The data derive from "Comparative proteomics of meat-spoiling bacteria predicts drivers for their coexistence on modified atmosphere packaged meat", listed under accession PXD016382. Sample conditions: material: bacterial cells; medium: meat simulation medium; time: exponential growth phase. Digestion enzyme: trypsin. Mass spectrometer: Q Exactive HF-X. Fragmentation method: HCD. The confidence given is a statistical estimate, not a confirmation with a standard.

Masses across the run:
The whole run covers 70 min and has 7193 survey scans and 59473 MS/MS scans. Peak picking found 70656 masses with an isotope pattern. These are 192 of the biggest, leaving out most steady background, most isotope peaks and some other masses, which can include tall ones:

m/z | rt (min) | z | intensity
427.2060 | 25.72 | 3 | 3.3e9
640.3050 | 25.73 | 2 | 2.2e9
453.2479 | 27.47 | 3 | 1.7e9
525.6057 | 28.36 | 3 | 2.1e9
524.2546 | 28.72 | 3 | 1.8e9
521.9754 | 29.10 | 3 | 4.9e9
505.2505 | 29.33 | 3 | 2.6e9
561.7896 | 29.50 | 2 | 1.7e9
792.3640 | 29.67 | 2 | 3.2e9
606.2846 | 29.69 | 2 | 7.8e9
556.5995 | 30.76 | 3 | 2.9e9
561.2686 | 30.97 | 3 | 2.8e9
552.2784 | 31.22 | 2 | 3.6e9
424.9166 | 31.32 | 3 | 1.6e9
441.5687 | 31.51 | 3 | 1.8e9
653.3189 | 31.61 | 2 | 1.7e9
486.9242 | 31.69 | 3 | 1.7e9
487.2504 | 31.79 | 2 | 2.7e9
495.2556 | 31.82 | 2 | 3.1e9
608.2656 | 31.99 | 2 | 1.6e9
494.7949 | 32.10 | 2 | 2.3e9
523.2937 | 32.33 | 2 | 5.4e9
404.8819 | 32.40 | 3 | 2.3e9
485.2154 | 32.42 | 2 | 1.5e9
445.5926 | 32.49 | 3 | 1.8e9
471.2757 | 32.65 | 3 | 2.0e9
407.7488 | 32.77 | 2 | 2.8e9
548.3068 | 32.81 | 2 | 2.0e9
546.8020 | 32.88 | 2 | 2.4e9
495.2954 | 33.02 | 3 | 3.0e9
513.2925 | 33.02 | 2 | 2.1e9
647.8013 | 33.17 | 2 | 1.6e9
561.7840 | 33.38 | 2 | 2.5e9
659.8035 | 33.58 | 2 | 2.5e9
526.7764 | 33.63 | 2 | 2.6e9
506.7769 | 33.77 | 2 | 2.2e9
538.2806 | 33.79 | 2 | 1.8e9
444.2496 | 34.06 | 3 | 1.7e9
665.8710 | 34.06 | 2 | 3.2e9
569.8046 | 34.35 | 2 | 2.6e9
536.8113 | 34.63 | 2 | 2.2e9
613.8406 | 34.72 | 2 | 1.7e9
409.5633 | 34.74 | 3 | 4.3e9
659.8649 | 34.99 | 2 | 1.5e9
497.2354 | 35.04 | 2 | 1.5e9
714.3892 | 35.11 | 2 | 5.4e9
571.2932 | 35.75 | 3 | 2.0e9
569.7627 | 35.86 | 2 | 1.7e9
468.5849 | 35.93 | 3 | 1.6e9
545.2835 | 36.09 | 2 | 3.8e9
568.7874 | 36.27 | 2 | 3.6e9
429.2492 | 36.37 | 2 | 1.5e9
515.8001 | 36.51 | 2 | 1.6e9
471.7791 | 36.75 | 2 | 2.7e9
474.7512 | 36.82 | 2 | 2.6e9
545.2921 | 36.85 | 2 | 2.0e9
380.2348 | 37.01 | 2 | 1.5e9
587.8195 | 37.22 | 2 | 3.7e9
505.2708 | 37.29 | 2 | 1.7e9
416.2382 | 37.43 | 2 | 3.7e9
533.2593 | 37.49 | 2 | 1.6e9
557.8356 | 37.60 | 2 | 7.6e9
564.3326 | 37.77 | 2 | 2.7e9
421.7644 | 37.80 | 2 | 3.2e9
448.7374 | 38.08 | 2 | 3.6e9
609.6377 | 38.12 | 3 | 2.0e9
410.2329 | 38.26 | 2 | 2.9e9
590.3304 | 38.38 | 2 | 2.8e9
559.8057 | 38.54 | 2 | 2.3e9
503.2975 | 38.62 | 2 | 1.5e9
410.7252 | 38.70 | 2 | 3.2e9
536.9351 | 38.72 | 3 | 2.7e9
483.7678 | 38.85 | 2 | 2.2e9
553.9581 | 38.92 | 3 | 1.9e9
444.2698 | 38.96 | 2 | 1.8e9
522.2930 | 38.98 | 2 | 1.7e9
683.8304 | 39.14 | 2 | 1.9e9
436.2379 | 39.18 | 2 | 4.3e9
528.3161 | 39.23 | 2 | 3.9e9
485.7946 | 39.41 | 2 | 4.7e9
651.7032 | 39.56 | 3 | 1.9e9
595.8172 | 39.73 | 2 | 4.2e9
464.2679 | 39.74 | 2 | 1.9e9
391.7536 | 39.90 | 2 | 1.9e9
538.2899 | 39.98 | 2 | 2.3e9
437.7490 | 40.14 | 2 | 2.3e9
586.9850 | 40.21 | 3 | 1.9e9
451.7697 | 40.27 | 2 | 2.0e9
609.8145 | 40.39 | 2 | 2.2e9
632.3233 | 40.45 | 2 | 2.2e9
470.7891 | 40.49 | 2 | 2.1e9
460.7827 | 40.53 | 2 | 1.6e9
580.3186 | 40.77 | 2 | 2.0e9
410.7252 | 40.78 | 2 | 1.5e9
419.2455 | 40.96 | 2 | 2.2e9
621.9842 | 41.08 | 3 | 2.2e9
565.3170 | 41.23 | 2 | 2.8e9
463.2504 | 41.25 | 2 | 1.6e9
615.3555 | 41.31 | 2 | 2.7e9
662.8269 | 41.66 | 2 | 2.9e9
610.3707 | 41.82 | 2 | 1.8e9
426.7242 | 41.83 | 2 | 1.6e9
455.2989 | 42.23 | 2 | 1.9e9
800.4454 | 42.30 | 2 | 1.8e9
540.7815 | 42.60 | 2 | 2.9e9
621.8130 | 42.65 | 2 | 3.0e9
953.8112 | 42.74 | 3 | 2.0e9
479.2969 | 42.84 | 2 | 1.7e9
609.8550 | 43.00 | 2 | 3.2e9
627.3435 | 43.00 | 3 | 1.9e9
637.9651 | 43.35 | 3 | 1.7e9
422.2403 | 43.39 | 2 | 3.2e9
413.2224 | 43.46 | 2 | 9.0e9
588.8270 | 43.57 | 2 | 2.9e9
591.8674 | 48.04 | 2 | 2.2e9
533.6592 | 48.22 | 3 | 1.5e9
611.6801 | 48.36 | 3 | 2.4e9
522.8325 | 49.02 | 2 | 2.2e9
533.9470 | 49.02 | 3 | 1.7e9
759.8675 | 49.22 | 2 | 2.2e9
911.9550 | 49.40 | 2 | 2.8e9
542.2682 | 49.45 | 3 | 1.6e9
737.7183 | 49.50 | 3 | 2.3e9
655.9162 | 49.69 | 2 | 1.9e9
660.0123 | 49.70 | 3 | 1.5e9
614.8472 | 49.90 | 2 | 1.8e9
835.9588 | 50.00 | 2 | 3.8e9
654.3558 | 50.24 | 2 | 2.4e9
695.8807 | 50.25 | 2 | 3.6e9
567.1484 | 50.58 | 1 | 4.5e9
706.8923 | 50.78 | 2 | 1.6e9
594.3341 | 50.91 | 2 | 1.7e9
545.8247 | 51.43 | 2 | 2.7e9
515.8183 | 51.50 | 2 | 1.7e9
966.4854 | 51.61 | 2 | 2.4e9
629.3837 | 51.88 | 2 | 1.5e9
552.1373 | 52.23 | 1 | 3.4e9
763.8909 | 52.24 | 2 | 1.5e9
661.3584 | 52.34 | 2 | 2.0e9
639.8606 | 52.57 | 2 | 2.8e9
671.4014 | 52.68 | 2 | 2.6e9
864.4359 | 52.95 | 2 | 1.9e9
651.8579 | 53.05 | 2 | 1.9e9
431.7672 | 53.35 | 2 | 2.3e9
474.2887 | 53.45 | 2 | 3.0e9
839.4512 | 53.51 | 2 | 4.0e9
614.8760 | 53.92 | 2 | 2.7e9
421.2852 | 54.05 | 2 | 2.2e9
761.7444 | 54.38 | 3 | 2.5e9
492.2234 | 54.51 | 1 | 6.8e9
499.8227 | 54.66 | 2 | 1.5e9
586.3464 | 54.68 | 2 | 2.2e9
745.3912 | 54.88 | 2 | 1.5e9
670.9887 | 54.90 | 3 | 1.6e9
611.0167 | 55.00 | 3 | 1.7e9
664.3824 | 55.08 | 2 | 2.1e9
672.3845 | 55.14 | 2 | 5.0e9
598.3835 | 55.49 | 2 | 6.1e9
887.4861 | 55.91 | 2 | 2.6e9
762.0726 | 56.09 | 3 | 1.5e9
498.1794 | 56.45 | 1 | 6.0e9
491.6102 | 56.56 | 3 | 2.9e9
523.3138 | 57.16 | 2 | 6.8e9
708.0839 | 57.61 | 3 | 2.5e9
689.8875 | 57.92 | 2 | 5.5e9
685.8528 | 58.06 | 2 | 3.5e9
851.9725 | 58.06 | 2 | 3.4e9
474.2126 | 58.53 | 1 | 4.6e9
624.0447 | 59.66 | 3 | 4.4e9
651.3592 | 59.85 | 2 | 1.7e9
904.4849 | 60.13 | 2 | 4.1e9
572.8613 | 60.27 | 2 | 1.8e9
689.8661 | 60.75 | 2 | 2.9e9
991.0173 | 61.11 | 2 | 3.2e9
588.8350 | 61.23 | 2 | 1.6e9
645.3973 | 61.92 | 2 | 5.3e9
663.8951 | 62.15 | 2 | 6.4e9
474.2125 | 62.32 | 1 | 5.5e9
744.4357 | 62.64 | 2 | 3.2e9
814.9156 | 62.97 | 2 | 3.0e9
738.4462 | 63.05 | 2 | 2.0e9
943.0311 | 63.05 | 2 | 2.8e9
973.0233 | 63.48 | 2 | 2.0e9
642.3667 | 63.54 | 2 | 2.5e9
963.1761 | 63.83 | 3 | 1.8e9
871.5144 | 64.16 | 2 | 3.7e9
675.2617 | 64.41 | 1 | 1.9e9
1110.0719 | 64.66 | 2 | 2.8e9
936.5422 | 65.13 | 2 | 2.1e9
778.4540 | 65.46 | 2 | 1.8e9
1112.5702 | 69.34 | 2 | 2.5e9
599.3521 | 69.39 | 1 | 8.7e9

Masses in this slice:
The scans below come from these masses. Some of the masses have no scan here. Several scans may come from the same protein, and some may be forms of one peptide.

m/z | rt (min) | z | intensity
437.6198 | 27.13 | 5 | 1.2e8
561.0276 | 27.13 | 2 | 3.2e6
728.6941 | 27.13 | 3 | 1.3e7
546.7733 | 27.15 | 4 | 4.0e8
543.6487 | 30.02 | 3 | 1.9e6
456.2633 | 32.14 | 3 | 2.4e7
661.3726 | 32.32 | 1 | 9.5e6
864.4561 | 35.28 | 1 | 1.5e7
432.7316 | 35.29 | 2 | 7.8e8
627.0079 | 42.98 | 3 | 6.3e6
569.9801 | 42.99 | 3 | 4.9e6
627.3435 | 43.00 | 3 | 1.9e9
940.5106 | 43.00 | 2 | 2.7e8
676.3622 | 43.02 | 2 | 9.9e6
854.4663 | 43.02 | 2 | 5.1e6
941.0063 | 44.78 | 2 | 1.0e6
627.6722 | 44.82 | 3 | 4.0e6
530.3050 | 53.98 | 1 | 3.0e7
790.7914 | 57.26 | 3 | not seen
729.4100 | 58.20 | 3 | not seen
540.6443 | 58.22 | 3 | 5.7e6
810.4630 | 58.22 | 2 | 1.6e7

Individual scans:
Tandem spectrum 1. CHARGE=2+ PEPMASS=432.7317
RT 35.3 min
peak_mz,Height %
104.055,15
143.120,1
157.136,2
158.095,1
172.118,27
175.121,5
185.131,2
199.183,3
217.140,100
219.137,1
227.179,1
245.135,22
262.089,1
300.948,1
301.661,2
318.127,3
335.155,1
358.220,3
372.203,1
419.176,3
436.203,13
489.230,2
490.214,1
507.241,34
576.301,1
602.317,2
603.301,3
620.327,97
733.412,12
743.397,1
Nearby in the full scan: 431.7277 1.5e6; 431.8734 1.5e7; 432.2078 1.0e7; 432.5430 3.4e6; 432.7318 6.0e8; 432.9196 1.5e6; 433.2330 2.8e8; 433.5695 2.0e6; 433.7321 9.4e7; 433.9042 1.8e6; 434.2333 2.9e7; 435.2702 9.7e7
First choice: MILATC[Carbamidomethyl]R - 0.99
From: Large ribosomal subunit protein uL2 (rplB, A0A2R7ZTP0)
What each peak is:
| m/z | ion |
|---|---|
| 104.055 | imm. M |
| 157.136 | int. LA-CO |
| 158.095 | y1-NH3 |
| 175.121 | y1 |
| 185.131 | int. LA |
| 199.183 | int. IL-CO |
| 217.140 | a2 |
| 227.179 | int. IL |
| 245.135 | b2 |
| 262.089 | int. TC[Carbamidomethyl] |
| 301.661 | y5-H2O 2+ |
| 318.127 | y2-NH3 |
| 335.155 | y2 |
| 358.220 | b3 |
| 419.176 | y3-NH3 |
| 436.203 | y3 |
| 489.230 | y4-H2O |
| 490.214 | y4-NH3 |
| 507.241 | y4 |
| 602.317 | y5-H2O |
| 603.301 | y5-NH3 |
| 620.327 | y5 |
| 733.412 | y6 |

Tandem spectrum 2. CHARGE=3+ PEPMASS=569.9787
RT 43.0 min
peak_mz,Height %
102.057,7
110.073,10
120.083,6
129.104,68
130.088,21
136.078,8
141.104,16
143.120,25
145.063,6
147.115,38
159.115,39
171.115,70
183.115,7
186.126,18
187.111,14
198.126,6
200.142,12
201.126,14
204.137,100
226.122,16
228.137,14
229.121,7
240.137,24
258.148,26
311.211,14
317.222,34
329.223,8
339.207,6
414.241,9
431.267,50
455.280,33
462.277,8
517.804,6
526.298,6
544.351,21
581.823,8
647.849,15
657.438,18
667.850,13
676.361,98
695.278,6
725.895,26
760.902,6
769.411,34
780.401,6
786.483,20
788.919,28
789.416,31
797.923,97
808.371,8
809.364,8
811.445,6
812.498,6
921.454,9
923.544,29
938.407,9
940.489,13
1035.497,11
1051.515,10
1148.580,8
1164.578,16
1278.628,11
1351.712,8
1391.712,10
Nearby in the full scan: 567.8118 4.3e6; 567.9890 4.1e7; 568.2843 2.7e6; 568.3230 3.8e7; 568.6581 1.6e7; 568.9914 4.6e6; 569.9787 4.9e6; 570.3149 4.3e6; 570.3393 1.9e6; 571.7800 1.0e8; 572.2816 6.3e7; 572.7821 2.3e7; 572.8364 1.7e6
First choice: IGSVGNEQHELINIGK - 0.99
From: Large ribosomal subunit protein uL2 (rplB, A0A2R7ZTP0)
What each peak is:
| m/z | ion |
|---|---|
| 102.057 | imm. E |
| 110.073 | imm. H |
| 129.104 | y1-H2O |
| 130.088 | y1-NH3 |
| 143.120 | a2 |
| 145.063 | int. GS |
| 147.115 | y1 |
| 159.115 | y3 2+ |
| 171.115 | b2 |
| 186.126 | y2-H2O |
| 187.111 | y2-NH3 |
| 200.142 | int. IN-CO |
| 204.137 | y2 |
| 228.137 | int. IN |
| 240.137 | b3-H2O |
| 258.148 | b3 |
| 317.222 | y3 |
| 329.223 | y6 2+ |
| 339.207 | b4-H2O |
| 414.241 | b5 |
| 431.267 | y4 |
| 462.277 | y8 2+ |
| 544.351 | y5 |
| 581.823 | y10-H2O 2+ |
| 647.849 | y11 2+ |
| 657.438 | y6 |
| 667.850 | y12-NH3 2+ |
| 676.361 | y12 2+ |
| 725.895 | y13 2+ |
| 760.902 | y14-NH3 2+ |
| 769.411 | y14 2+ |
| 786.483 | y7 |
| 788.919 | y15-H2O 2+ |
| 789.416 | y15-NH3 2+ |
| 797.923 | y15 2+ |
| 923.544 | y8 |
| 1164.578 | b11 |
| 1351.712 | y12 |
| 1391.712 | b13 |

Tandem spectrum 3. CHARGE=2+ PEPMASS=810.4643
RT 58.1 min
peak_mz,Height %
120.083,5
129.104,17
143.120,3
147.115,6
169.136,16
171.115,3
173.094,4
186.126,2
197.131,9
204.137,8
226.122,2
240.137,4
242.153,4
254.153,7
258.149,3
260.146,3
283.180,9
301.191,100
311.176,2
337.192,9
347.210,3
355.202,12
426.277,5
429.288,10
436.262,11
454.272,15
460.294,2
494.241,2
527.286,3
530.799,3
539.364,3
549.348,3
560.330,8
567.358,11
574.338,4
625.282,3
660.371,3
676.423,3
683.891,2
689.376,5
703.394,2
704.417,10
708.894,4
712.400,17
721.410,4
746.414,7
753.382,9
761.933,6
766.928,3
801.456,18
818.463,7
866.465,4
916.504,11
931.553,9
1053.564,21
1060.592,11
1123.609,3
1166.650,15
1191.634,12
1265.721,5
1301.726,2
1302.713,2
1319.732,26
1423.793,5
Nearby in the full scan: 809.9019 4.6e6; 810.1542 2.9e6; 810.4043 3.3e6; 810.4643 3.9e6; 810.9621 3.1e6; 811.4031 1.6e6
First choice: PVGTVIHNIEMKPGK - 0.99
From: Large ribosomal subunit protein uL2 (rplB, A0A2R7ZTP0)
What each peak is:
| m/z | ion |
|---|---|
| 129.104 | y1-H2O |
| 147.115 | y1 |
| 169.136 | a2 |
| 186.126 | y2-H2O |
| 197.131 | b2 |
| 204.137 | y2 |
| 240.137 | int. VGT-H2O |
| 254.153 | b3 |
| 258.149 | int. VGT |
| 260.146 | int. MK |
| 283.180 | y3-H2O |
| 301.191 | y3 |
| 337.192 | b4-H2O |
| 355.202 | b4 |
| 426.277 | a5 |
| 429.288 | y4 |
| 436.262 | b5-H2O |
| 454.272 | b5 |
| 494.241 | int. HNIE |
| 527.286 | y9 2+ |
| 530.799 | b10 2+ |
| 539.364 | a6 |
| 549.348 | b6-H2O |
| 560.330 | y5 |
| 567.358 | b6 |
| 660.371 | b12 2+ |
| 676.423 | a7 |
| 683.891 | y12 2+ |
| 689.376 | y6 |
| 703.394 | y13-H2O 2+ |
| 704.417 | b7 |
| 708.894 | b13 2+ |
| 712.400 | y13 2+ |
| 761.933 | y14 2+ |
| 801.456 | precursor-H2O 2+ |
| 818.463 | b8 |
| 916.504 | y8 |
| 931.553 | b9 |
| 1053.564 | y9 |
| 1060.592 | b10 |
| 1166.650 | y10 |
| 1191.634 | b11 |
| 1265.721 | y11 |
| 1301.726 | b12-H2O |
| 1302.713 | b12-NH3 |
| 1319.732 | b12 |
| 1423.793 | y13 |

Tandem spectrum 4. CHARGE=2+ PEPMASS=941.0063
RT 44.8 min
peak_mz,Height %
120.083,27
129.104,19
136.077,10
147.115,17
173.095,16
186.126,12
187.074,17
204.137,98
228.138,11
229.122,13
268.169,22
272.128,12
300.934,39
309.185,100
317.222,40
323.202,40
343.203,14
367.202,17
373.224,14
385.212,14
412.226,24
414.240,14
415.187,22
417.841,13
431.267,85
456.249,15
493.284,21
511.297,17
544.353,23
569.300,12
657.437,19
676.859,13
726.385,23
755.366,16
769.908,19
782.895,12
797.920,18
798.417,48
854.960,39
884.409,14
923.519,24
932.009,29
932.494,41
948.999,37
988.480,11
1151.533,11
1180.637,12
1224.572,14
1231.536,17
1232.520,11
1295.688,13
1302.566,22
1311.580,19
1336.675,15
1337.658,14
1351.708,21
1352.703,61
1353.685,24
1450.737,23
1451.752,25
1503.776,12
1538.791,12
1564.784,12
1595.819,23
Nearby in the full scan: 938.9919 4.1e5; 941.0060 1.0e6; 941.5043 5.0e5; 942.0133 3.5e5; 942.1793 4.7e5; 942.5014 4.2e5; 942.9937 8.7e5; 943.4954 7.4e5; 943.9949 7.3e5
Compared with scan 2, this peptide measures about 173.08 Da heavier. The peaks in common include that scan's y1, y2, y3, y4, y5 and y6. Moved by the same mass: scan 2's b11 to 1337.658 (b13 here), b13 to 1564.784 (b15 here).
First choice: ATIGSVGN[Deamidated]EQHELINIGK - 0.95
From: Large ribosomal subunit protein uL2 (rplB, A0A2R7ZTP0)
What each peak is:
| m/z | ion |
|---|---|
| 129.104 | y1-H2O |
| 147.115 | y1 |
| 173.095 | b2 |
| 186.126 | y2-H2O |
| 204.137 | y2 |
| 228.138 | int. IN |
| 268.169 | b3-H2O |
| 272.128 | int. VGN[Deamidated] |
| 317.222 | y3 |
| 343.203 | b4 |
| 412.226 | b5-H2O |
| 414.240 | y4-NH3 |
| 431.267 | y4 |
| 493.284 | int. HELI |
| 511.297 | b6-H2O |
| 544.353 | y5 |
| 657.437 | y6 |
| 676.859 | y12 2+ |
| 726.385 | y13 2+ |
| 769.908 | y14 2+ |
| 782.895 | b15 2+ |
| 798.417 | y15 2+ |
| 854.960 | y16 2+ |
| 932.494 | precursor-NH3 2+ |
| 1180.637 | y10 |
| 1224.572 | b12 |
| 1295.688 | y11 |
| 1337.658 | b13 |
| 1352.703 | y12 |
| 1450.737 | b14 |
| 1451.752 | y13 |
| 1538.791 | y14 |
| 1564.784 | b15 |
| 1595.819 | y15 |

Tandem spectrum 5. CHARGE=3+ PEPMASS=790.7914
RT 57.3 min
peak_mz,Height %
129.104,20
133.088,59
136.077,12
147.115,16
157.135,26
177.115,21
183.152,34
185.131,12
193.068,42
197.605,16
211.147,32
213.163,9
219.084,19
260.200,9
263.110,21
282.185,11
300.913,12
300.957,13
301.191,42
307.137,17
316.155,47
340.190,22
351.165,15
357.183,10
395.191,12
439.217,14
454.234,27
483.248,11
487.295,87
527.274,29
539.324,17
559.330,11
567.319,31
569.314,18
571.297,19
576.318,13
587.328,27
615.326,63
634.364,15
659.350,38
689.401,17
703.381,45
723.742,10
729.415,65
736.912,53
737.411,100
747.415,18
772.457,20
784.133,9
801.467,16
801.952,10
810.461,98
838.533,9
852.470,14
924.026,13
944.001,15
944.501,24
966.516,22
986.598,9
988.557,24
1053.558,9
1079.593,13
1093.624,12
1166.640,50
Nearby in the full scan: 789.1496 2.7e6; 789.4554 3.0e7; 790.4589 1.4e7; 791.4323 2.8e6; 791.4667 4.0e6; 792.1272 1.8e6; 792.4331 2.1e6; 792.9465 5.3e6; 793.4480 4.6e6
Compared with scan 3, the neutral mass is about 750.44 Da heavier. Shared peaks include that scan's y1, y3, y9 and y10.
First choice: ALPLENIPVGTVIHNIEMKPGK - 0.90
From: Large ribosomal subunit protein uL2 (rplB, A0A2R7ZTP0)
What each peak is:
| m/z | ion |
|---|---|
| 129.104 | y1-H2O |
| 147.115 | y1 |
| 157.135 | a2 |
| 185.131 | b2 |
| 282.185 | b3 |
| 301.191 | y3 |
| 340.190 | int. PLE |
| 357.183 | int. LEN |
| 454.234 | int. PLEN |
| 567.319 | int. PLENI |
| 729.415 | y20 3+ |
| 801.952 | y15-NH3 2+ |
| 810.461 | y15 2+ |
| 924.026 | y17 2+ |
| 988.557 | y18 2+ |
| 1053.558 | y9 |
| 1093.624 | y20 2+ |
| 1166.640 | y10 |

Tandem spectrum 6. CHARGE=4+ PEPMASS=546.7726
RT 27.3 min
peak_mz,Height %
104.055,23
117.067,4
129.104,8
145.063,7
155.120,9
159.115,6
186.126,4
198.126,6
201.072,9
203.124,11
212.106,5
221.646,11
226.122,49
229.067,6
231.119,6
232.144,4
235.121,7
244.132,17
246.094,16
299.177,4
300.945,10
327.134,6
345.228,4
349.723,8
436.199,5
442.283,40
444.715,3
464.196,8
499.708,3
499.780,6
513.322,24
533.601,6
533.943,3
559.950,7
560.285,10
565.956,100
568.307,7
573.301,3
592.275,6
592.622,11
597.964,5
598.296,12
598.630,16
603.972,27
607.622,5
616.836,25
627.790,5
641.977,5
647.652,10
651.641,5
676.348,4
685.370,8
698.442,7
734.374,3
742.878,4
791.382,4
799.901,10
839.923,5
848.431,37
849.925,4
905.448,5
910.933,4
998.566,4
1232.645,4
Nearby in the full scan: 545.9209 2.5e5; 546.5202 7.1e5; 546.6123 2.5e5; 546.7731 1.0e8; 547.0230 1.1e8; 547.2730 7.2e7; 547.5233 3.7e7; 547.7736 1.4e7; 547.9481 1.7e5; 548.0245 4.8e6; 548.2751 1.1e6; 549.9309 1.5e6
First choice: GSVMNPNDHPHGGGEGKAPIGR - 0.99
From: Large ribosomal subunit protein uL2 (rplB, A0A2R7ZTP0)
What each peak is:
| m/z | ion |
|---|---|
| 104.055 | imm. M |
| 117.067 | a2 |
| 145.063 | b2 |
| 186.126 | int. GK |
| 203.124 | int. VM-CO |
| 212.106 | int. NP |
| 221.646 | y4 2+ |
| 226.122 | b3-H2O |
| 231.119 | int. VM |
| 232.144 | y2 |
| 235.121 | int. HP |
| 244.132 | b3 |
| 246.094 | int. MN |
| 327.134 | int. PND |
| 345.228 | y3 |
| 349.723 | y7 2+ |
| 442.283 | y4 |
| 464.196 | int. PNDH |
| 499.780 | y11 2+ |
| 513.322 | y5 |
| 533.601 | y16 3+ |
| 565.956 | y17 3+ |
| 568.307 | y12 2+ |
| 603.972 | y18 3+ |
| 616.836 | y13 2+ |
| 647.652 | y19 3+ |
| 651.641 | b20 3+ |
| 685.370 | y14 2+ |
| 698.442 | y7 |
| 734.374 | y15-NH3 2+ |
| 742.878 | y15 2+ |
| 791.382 | y16-NH3 2+ |
| 799.901 | y16 2+ |
| 839.923 | y17-NH3 2+ |
| 848.431 | y17 2+ |
| 905.448 | y18 2+ |
| 998.566 | y11 |

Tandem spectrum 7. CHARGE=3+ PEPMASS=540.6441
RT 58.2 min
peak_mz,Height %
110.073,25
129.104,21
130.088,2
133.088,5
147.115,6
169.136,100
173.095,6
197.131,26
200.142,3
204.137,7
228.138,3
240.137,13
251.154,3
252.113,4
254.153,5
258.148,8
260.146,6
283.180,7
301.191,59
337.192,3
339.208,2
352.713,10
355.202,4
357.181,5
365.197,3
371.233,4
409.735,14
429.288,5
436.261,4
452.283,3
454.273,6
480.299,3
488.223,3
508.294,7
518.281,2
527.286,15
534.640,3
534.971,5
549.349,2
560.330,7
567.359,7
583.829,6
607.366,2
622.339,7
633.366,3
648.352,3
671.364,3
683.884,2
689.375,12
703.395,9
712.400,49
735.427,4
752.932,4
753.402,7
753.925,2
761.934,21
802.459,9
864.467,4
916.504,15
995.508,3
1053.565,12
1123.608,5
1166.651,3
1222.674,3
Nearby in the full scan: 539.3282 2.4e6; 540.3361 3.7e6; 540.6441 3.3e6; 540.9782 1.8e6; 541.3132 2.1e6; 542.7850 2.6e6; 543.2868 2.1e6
Same neutral mass as scan 3, in a different charge state and at about the same time. Recurring here: scan 3's y6, y8, y9, y9 2+, y10, y12 2+, y13 2+ and y14 2+.
First choice: PVGTVIHNIEMKPGK - 0.99
From: Large ribosomal subunit protein uL2 (rplB, A0A2R7ZTP0)
What each peak is:
| m/z | ion |
|---|---|
| 110.073 | imm. H |
| 129.104 | y1-H2O |
| 130.088 | y1-NH3 |
| 147.115 | y1 |
| 169.136 | a2 |
| 197.131 | b2 |
| 200.142 | int. NI-CO |
| 204.137 | y2 |
| 228.138 | int. NI |
| 240.137 | int. VGT-H2O |
| 251.154 | int. IH |
| 252.113 | int. HN |
| 254.153 | b3 |
| 258.148 | int. VGT |
| 260.146 | int. MK |
| 283.180 | y3-H2O |
| 301.191 | y3 |
| 337.192 | b4-H2O |
| 352.713 | b7 2+ |
| 355.202 | b4 |
| 357.181 | int. NIE |
| 365.197 | int. IHN |
| 371.233 | int. GTVI |
| 409.735 | b8 2+ |
| 429.288 | y4 |
| 436.261 | b5-H2O |
| 454.273 | b5 |
| 488.223 | int. NIEM |
| 508.294 | y14 3+ |
| 518.281 | y9-H2O 2+ |
| 527.286 | y9 2+ |
| 534.640 | precursor-H2O 3+ |
| 534.971 | precursor-NH3 3+ |
| 549.349 | b6-H2O |
| 560.330 | y5 |
| 567.359 | b6 |
| 583.829 | y10 2+ |
| 633.366 | y11 2+ |
| 671.364 | y6-H2O |
| 683.884 | y12 2+ |
| 689.375 | y6 |
| 703.395 | y13-H2O 2+ |
| 712.400 | y13 2+ |
| 752.932 | y14-H2O 2+ |
| 761.934 | y14 2+ |
| 802.459 | y7 |
| 916.504 | y8 |
| 1053.565 | y9 |
| 1166.651 | y10 |

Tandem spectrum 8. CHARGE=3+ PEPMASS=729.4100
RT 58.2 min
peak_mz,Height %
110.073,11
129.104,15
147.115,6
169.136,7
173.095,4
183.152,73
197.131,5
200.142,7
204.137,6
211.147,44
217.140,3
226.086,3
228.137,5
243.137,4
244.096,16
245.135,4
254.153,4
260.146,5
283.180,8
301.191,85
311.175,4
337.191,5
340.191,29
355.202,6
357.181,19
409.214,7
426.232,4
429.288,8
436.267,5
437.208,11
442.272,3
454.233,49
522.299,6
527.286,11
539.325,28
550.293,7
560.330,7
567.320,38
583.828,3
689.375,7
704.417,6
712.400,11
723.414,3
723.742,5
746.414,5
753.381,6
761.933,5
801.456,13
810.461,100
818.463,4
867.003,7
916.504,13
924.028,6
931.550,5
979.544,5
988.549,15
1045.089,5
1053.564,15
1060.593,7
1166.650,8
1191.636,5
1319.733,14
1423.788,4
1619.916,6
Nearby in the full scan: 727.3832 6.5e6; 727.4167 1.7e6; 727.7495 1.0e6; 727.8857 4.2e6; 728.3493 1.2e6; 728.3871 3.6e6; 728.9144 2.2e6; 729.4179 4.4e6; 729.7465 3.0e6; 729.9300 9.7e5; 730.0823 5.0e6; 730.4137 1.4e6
Relative to scan 5, this peptide measures about 184.14 Da lighter. Recurring here: scan 5's y1, y3, y9, y10, y15 2+, y17 2+ and y18 2+.
First choice: PLENIPVGTVIHNIEMKPGK - 0.90
From: Large ribosomal subunit protein uL2 (rplB, A0A2R7ZTP0)
What each peak is:
| m/z | ion |
|---|---|
| 110.073 | imm. H |
| 129.104 | y1-H2O |
| 147.115 | y1 |
| 169.136 | int. PV-CO |
| 183.152 | a2 |
| 197.131 | int. PV |
| 200.142 | int. NI-CO |
| 204.137 | y2 |
| 211.147 | b2 |
| 226.086 | int. EN-H2O |
| 228.137 | int. NI |
| 243.137 | int. LE |
| 244.096 | int. EN |
| 254.153 | int. PVG |
| 260.146 | int. MK |
| 283.180 | y3-H2O |
| 301.191 | y3 |
| 340.191 | b3 |
| 355.202 | int. PVGT |
| 357.181 | int. LEN |
| 429.288 | y4 |
| 437.208 | b4-NH3 |
| 454.233 | b4 |
| 527.286 | y9 2+ |
| 539.325 | a5 |
| 550.293 | b5-NH3 |
| 560.330 | y5 |
| 567.320 | b5 |
| 583.828 | y10 2+ |
| 689.375 | y6 |
| 712.400 | y13 2+ |
| 723.414 | precursor-H2O 3+ |
| 723.742 | precursor-NH3 3+ |
| 746.414 | b7-NH3 |
| 761.933 | y14 2+ |
| 801.456 | y15-H2O 2+ |
| 810.461 | y15 2+ |
| 867.003 | y16 2+ |
| 916.504 | y8 |
| 924.028 | y17 2+ |
| 979.544 | y18-H2O 2+ |
| 988.549 | y18 2+ |
| 1045.089 | y19 2+ |
| 1053.564 | y9 |
| 1166.650 | y10 |
| 1423.788 | y13 |
| 1619.916 | y15 |

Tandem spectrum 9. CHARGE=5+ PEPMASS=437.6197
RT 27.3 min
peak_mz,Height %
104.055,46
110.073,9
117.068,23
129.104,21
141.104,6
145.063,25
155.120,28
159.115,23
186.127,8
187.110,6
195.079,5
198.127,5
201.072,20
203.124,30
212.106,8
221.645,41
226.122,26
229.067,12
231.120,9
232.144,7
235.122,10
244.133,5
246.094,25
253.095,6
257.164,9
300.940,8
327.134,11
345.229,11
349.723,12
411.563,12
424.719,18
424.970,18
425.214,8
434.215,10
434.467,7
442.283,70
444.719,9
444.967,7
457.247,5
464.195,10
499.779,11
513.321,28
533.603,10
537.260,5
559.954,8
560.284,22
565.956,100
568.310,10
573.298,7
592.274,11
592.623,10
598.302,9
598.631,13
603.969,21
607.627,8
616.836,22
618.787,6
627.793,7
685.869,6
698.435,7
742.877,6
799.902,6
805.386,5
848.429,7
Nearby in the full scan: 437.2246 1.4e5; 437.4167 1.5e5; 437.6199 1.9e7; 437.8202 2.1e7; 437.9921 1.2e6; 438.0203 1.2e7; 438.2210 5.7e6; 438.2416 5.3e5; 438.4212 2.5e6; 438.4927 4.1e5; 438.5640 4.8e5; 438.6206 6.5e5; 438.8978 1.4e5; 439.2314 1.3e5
Same neutral mass as scan 6, at another charge and at about the same time. The peaks in common include scan 6's y12 2+, y13 2+, y15 2+, y16 2+, y16 3+, y17 2+, y17 3+ and y18 3+.
First choice: GSVMNPNDHPHGGGEGKAPIGR - 0.99
From: Large ribosomal subunit protein uL2 (rplB, A0A2R7ZTP0)
What each peak is:
| m/z | ion |
|---|---|
| 104.055 | imm. M |
| 110.073 | imm. H |
| 117.068 | a2 |
| 145.063 | b2 |
| 159.115 | int. SV-CO |
| 186.127 | int. GK |
| 187.110 | int. SV |
| 203.124 | int. VM-CO |
| 212.106 | int. NP |
| 221.645 | y4 2+ |
| 226.122 | b3-H2O |
| 231.120 | int. VM |
| 232.144 | y2 |
| 235.122 | int. HP |
| 244.133 | b3 |
| 246.094 | int. MN |
| 253.095 | int. DH |
| 257.164 | y5 2+ |
| 327.134 | int. PND |
| 345.229 | y3 |
| 349.723 | y7 2+ |
| 411.563 | y13 3+ |
| 434.215 | precursor-NH3 5+ |
| 442.283 | y4 |
| 457.247 | y14 3+ |
| 464.195 | int. PNDH |
| 499.779 | y11 2+ |
| 513.321 | y5 |
| 533.603 | y16 3+ |
| 565.956 | y17 3+ |
| 568.310 | y12 2+ |
| 603.969 | y18 3+ |
| 616.836 | y13 2+ |
| 698.435 | y7 |
| 742.877 | y15 2+ |
| 799.902 | y16 2+ |
| 848.429 | y17 2+ |

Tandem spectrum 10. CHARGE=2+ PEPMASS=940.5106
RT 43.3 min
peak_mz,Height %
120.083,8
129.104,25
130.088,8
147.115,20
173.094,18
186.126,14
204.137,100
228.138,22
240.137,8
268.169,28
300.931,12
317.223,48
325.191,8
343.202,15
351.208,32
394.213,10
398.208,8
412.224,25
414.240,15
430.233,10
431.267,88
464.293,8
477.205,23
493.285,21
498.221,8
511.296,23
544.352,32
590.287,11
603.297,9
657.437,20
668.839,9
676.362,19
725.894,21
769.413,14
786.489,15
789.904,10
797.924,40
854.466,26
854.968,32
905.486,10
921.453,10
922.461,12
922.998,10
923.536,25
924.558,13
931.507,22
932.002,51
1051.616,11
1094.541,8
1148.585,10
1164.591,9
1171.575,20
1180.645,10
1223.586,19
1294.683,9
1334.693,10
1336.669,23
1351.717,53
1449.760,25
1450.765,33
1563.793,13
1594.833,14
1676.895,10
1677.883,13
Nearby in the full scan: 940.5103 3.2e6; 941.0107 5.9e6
Against scan 4, the neutral mass is about 0.99 Da lighter. Shared peaks include scan 4's b4, y1, y2, y3, y4, y5, y6 and y10. Moved by the same mass: that scan's b12 to 1223.586, b13 to 1336.669, b14 to 1449.760, b15 to 1563.793, y11 to 1294.683.
First choice: ATIGSVGNEQHELINIGK - 0.99
From: Large ribosomal subunit protein uL2 (rplB, A0A2R7ZTP0)
What each peak is:
| m/z | ion |
|---|---|
| 129.104 | y1-H2O |
| 130.088 | y1-NH3 |
| 147.115 | y1 |
| 173.094 | b2 |
| 186.126 | y2-H2O |
| 204.137 | y2 |
| 228.138 | int. IN |
| 268.169 | b3-H2O |
| 317.223 | y3 |
| 325.191 | b4-H2O |
| 343.202 | b4 |
| 412.224 | b5-H2O |
| 414.240 | y4-NH3 |
| 430.233 | b5 |
| 431.267 | y4 |
| 493.285 | int. HELI |
| 511.296 | b6-H2O |
| 544.352 | y5 |
| 603.297 | b12-H2O 2+ |
| 657.437 | y6 |
| 668.839 | b13 2+ |
| 676.362 | y12 2+ |
| 725.894 | y13 2+ |
| 769.413 | y14 2+ |
| 786.489 | y7 |
| 797.924 | y15 2+ |
| 854.466 | y16 2+ |
| 854.968 | y16 2+ isotope |
| 923.536 | y8 |
| 931.507 | precursor-H2O 2+ |
| 932.002 | precursor-NH3 2+ |
| 1051.616 | y9 |
| 1094.541 | b11 |
| 1180.645 | y10 |
| 1223.586 | b12 |
| 1294.683 | y11 |
| 1334.693 | y12-NH3 |
| 1336.669 | b13 |
| 1351.717 | y12 |
| 1449.760 | b14 |
| 1450.765 | b14 isotope |
| 1563.793 | b15 |
| 1594.833 | y15 |
| 1676.895 | b16 |

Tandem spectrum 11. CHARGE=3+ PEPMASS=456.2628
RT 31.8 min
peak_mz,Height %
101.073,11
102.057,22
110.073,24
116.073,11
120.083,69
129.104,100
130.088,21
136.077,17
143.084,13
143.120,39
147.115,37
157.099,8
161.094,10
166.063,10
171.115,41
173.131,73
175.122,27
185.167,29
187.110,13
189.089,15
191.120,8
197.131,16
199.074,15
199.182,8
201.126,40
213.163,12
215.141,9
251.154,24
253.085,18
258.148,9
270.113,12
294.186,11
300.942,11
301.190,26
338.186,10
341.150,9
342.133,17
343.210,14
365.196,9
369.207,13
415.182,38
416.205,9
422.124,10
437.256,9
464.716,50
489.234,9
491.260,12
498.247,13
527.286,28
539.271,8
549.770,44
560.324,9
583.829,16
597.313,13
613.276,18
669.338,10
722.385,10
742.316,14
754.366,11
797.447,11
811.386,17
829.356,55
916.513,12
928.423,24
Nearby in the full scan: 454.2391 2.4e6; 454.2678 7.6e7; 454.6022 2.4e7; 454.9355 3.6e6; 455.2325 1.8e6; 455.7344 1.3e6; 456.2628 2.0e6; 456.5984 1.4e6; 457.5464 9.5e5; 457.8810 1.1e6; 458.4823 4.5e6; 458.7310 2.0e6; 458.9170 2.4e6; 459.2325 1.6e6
Against scan 7, the neutral mass is about 253.14 Da lighter. Recurring here: scan 7's y1, y3, y5, y8, y9 2+ and y10 2+. Shifted by that mass: scan 7's b5 to 201.126 (b2 here).
First choice: TVIHNIEMKPGK - 0.99
From: Large ribosomal subunit protein uL2 (rplB, A0A2R7ZTP0)
What each peak is:
| m/z | ion |
|---|---|
| 102.057 | imm. E |
| 110.073 | imm. H |
| 129.104 | y1-H2O |
| 130.088 | y1-NH3 |
| 147.115 | y1 |
| 173.131 | a2 |
| 187.110 | y2-NH3 |
| 201.126 | b2 |
| 301.190 | y3 |
| 365.196 | int. IHN |
| 527.286 | y9 2+ |
| 560.324 | y5 |
| 583.829 | y10 2+ |
| 916.513 | y8 |

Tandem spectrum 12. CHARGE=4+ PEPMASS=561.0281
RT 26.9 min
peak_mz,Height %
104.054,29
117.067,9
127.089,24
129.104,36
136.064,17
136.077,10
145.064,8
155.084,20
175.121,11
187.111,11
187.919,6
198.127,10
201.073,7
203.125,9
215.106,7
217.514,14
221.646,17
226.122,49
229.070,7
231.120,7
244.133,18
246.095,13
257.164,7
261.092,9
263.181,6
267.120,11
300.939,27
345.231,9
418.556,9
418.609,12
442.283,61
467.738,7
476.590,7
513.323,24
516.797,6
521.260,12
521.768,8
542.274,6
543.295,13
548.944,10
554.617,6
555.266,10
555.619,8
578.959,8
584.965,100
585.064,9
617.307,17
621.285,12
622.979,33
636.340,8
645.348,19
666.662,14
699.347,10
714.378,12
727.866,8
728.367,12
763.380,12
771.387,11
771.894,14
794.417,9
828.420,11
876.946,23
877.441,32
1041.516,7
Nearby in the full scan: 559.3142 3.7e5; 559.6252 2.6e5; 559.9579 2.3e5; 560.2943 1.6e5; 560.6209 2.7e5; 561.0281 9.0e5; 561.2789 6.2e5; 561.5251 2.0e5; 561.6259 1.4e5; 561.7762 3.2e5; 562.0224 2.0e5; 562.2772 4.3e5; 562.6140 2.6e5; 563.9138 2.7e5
First choice: GSVMNPNDHPH[Carbamidomethyl]GGGEGKAPIGR - 0.25 / GSVMNPNDHPHGGGEGK[Carbamidomethyl]APIGR - 0.10
From: Large ribosomal subunit protein uL2 (rplB, A0A2R7ZTP0), if the peptide is right
What each peak is for the first candidate:
| m/z | ion |
|---|---|
| 104.054 | imm. M |
| 117.067 | a2 |
| 145.064 | b2 |
| 175.121 | y1 |
| 187.111 | int. SV |
| 203.125 | int. VM-CO |
| 221.646 | y4 2+ |
| 226.122 | b3-H2O |
| 231.120 | int. VM |
| 244.133 | b3 |
| 246.095 | int. MN |
| 257.164 | y5 2+ |
| 345.231 | y3 |
| 442.283 | y4 |
| 513.323 | y5 |
| 584.965 | y17 3+ |
| 622.979 | y18 3+ |
| 636.340 | y13-H2O 2+ |
| 645.348 | y13 2+ |
| 666.662 | y19 3+ |
| 771.387 | y15 2+ |
| 771.894 | y15 2+ isotope |
| 828.420 | y16 2+ |
| 876.946 | y17 2+ |
| 877.441 | y17 2+ isotope |

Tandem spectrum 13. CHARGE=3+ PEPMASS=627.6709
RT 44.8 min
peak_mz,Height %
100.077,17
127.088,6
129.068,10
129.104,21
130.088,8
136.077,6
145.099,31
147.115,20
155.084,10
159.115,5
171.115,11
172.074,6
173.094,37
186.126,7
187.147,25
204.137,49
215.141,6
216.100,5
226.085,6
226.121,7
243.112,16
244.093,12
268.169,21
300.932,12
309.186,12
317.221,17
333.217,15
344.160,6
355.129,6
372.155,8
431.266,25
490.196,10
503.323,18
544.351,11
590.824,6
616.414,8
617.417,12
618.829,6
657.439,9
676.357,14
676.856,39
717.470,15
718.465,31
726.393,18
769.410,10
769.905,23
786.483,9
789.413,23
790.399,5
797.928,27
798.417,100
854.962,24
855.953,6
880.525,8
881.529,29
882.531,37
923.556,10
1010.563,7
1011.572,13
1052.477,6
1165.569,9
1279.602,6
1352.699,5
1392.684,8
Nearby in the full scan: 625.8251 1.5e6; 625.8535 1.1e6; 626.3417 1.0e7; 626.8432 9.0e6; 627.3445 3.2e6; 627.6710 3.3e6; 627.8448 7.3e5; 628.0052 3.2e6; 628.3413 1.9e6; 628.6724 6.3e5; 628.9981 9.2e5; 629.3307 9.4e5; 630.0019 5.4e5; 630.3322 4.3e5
Same neutral mass as scan 4, at another charge and at about the same time. Shared peaks include that scan's y5, y6, y12, y12 2+, y13 2+, y14 2+, y15 2+ and y16 2+.
First choice: ATIGSVGN[Deamidated]EQHELINIGK - 0.95
From: Large ribosomal subunit protein uL2 (rplB, A0A2R7ZTP0)
What each peak is:
| m/z | ion |
|---|---|
| 129.104 | y1-H2O |
| 130.088 | y1-NH3 |
| 145.099 | a2 |
| 147.115 | y1 |
| 155.084 | b2-H2O |
| 159.115 | y3 2+ |
| 171.115 | int. IG |
| 173.094 | b2 |
| 186.126 | y2-H2O |
| 187.147 | int. TI-CO |
| 204.137 | y2 |
| 215.141 | int. TI |
| 268.169 | b3-H2O |
| 317.221 | y3 |
| 431.266 | y4 |
| 544.351 | y5 |
| 590.824 | y10 2+ |
| 657.439 | y6 |
| 676.856 | y12 2+ |
| 726.393 | y13 2+ |
| 769.905 | y14 2+ |
| 786.483 | y7 |
| 789.413 | y15-H2O 2+ |
| 798.417 | y15 2+ |
| 854.962 | y16 2+ |
| 1352.699 | y12 |

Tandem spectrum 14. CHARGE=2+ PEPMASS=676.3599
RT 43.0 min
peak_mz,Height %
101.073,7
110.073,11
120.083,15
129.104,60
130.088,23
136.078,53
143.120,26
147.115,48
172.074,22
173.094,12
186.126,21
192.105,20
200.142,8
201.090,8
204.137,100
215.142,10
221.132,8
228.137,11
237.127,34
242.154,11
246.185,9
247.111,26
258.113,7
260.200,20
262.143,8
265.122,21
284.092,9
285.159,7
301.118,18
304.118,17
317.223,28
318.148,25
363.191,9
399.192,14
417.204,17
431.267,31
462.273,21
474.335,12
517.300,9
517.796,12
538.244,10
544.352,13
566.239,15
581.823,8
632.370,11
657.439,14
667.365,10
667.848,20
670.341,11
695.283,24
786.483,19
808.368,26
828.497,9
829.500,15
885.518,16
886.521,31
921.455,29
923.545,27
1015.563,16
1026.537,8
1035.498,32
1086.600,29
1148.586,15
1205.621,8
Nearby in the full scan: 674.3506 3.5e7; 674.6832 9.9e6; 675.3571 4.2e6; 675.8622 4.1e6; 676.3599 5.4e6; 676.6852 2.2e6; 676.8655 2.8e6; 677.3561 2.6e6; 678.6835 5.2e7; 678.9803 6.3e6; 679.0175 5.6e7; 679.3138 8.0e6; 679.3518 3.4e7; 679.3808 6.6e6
Against scan 2, the neutral mass is about 356.21 Da lighter. Shared peaks include scan 2's y2, y3, y4, y5, y6, y7, y8 and y8 2+. Moved by the same mass: scan 2's b11 to 808.368 (b7 here), b13 to 1035.498 (b9 here).
First choice: GNEQHELINIGK - 0.99
From: Large ribosomal subunit protein uL2 (rplB, A0A2R7ZTP0)
What each peak is:
| m/z | ion |
|---|---|
| 101.073 | imm. Q |
| 110.073 | imm. H |
| 129.104 | y1-H2O |
| 130.088 | y1-NH3 |
| 147.115 | y1 |
| 172.074 | b2 |
| 186.126 | y2-H2O |
| 200.142 | int. IN-CO |
| 204.137 | y2 |
| 228.137 | int. IN |
| 258.113 | int. EQ |
| 284.092 | b3-NH3 |
| 285.159 | int. NIG |
| 301.118 | b3 |
| 317.223 | y3 |
| 431.267 | y4 |
| 462.273 | y8 2+ |
| 517.300 | y9-H2O 2+ |
| 517.796 | y9-NH3 2+ |
| 538.244 | a5 |
| 544.352 | y5 |
| 566.239 | b5 |
| 581.823 | y10-H2O 2+ |
| 657.439 | y6 |
| 667.848 | precursor-NH3 2+ |
| 695.283 | b6 |
| 786.483 | y7 |
| 808.368 | b7 |
| 921.455 | b8 |
| 923.545 | y8 |
| 1035.498 | b9 |
| 1148.586 | b10 |

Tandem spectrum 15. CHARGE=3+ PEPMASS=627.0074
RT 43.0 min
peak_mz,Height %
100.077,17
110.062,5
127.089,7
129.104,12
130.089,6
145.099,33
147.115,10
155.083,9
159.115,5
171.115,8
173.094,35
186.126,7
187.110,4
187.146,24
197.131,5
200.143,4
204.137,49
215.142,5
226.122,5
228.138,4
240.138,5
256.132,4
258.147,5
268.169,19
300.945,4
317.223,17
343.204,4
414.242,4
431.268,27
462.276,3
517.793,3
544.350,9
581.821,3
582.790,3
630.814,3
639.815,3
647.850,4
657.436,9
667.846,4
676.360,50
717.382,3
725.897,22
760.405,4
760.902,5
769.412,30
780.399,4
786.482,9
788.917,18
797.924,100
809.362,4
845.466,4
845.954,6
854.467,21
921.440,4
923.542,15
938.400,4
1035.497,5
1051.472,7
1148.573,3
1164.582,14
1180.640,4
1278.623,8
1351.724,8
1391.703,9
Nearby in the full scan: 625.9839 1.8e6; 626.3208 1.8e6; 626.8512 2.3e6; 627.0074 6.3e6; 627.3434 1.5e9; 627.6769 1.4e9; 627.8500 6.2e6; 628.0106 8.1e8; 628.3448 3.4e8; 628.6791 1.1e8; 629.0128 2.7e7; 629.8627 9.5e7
First choice: GSVGNEQHELINIGKAGR - 0.30
From: Large ribosomal subunit protein uL2 (rplB, A0A2R7ZTP0), if the peptide is right
What each peak is:
| m/z | ion |
|---|---|
| 226.122 | b3-H2O |
| 582.790 | b11 2+ |
| 630.814 | b12-H2O 2+ |
| 639.815 | b12 2+ |
| 780.399 | b15-NH3 2+ |
| 788.917 | b15 2+ |
| 809.362 | b8 |
| 938.400 | b9 |
| 1164.582 | b11 |
| 1278.623 | b12 |
| 1391.703 | b13 |

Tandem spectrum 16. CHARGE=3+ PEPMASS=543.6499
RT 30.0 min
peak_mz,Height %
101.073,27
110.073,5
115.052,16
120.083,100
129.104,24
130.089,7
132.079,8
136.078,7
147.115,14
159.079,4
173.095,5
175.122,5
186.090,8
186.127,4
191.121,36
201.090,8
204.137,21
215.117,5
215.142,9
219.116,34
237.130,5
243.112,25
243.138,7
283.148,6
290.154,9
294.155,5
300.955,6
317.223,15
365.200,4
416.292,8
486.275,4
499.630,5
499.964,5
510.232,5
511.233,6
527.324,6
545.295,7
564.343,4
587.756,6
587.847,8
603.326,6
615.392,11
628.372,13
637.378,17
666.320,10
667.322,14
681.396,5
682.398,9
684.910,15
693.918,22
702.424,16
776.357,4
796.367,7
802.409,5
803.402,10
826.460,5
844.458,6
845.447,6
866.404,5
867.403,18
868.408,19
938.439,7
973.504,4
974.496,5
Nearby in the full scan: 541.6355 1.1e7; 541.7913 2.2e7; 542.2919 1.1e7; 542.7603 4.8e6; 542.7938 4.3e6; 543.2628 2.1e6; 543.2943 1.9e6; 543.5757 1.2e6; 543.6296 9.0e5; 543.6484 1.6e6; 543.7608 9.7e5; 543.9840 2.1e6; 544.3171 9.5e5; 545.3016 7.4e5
First choice: GGQLVRSAGTSAQVLGK - 0.99
From: Large ribosomal subunit protein uL2 (rplB, A0A2R7ZTP0)
What each peak is:
| m/z | ion |
|---|---|
| 101.073 | imm. Q |
| 115.052 | b2 |
| 129.104 | y1-H2O |
| 130.089 | y1-NH3 |
| 147.115 | y1 |
| 186.127 | y2-H2O |
| 204.137 | y2 |
| 215.117 | a3 |
| 243.112 | b3 |
| 317.223 | y3 |
| 416.292 | y4 |
| 527.324 | y5-NH3 |
| 615.392 | y6 |
| 628.372 | y13-H2O 2+ |
| 637.378 | y13 2+ |
| 684.910 | y14-H2O 2+ |
| 693.918 | y14 2+ |
| 702.424 | y7 |
| 826.460 | b9 |
Probable second peptide in the scan: FAAEGVSEM[Oxidation]K, charge 2, m/z 542.76; its peaks: b2 219.116, b3 290.154, y2 294.155, y4 510.232, y6 666.320, y8 866.404

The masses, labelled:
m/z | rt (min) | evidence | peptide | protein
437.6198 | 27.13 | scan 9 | GSVMNPNDHPHGGGEGKAPIGR | rplB
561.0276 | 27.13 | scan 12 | GSVMNPNDHPH[Carbamidomethyl]GGGEGKAPIGR (only a guess) | rplB, if the peptide is right
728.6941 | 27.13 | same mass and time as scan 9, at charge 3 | GSVMNPNDHPHGGGEGKAPIGR | rplB
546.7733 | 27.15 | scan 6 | GSVMNPNDHPHGGGEGKAPIGR | rplB
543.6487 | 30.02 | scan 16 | GGQLVRSAGTSAQVLGK | rplB
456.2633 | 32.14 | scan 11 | TVIHNIEMKPGK | rplB
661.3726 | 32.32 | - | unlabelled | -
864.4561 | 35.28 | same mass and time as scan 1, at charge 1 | MILATC[Carbamidomethyl]R | rplB
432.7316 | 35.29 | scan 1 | MILATC[Carbamidomethyl]R | rplB
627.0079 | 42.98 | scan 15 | GSVGNEQHELINIGKAGR (only a guess) | rplB, if the peptide is right
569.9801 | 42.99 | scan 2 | IGSVGNEQHELINIGK | rplB
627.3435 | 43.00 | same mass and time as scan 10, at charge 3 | ATIGSVGNEQHELINIGK | rplB
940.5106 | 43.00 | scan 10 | ATIGSVGNEQHELINIGK | rplB
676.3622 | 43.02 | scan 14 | GNEQHELINIGK | rplB
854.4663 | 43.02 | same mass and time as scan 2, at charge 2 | IGSVGNEQHELINIGK | rplB
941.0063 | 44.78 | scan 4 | ATIGSVGN[Deamidated]EQHELINIGK | rplB
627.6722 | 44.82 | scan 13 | ATIGSVGN[Deamidated]EQHELINIGK | rplB
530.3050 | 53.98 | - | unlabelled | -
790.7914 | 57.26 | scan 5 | ALPLENIPVGTVIHNIEMKPGK | rplB
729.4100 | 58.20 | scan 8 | PLENIPVGTVIHNIEMKPGK | rplB
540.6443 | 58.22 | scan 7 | PVGTVIHNIEMKPGK | rplB
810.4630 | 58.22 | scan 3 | PVGTVIHNIEMKPGK | rplB

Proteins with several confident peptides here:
- Scans 1, 2, 3, 4, 5, 6, 7, 8, 9, 10, 11, 13, 14 and 16: 10 peptides of Large ribosomal subunit protein uL2 (rplB, A0A2R7ZTP0). These scans cover residues 129-167, 183-207 and 222-243 of its 277 residues. Scans 12 and 15 may belong here too.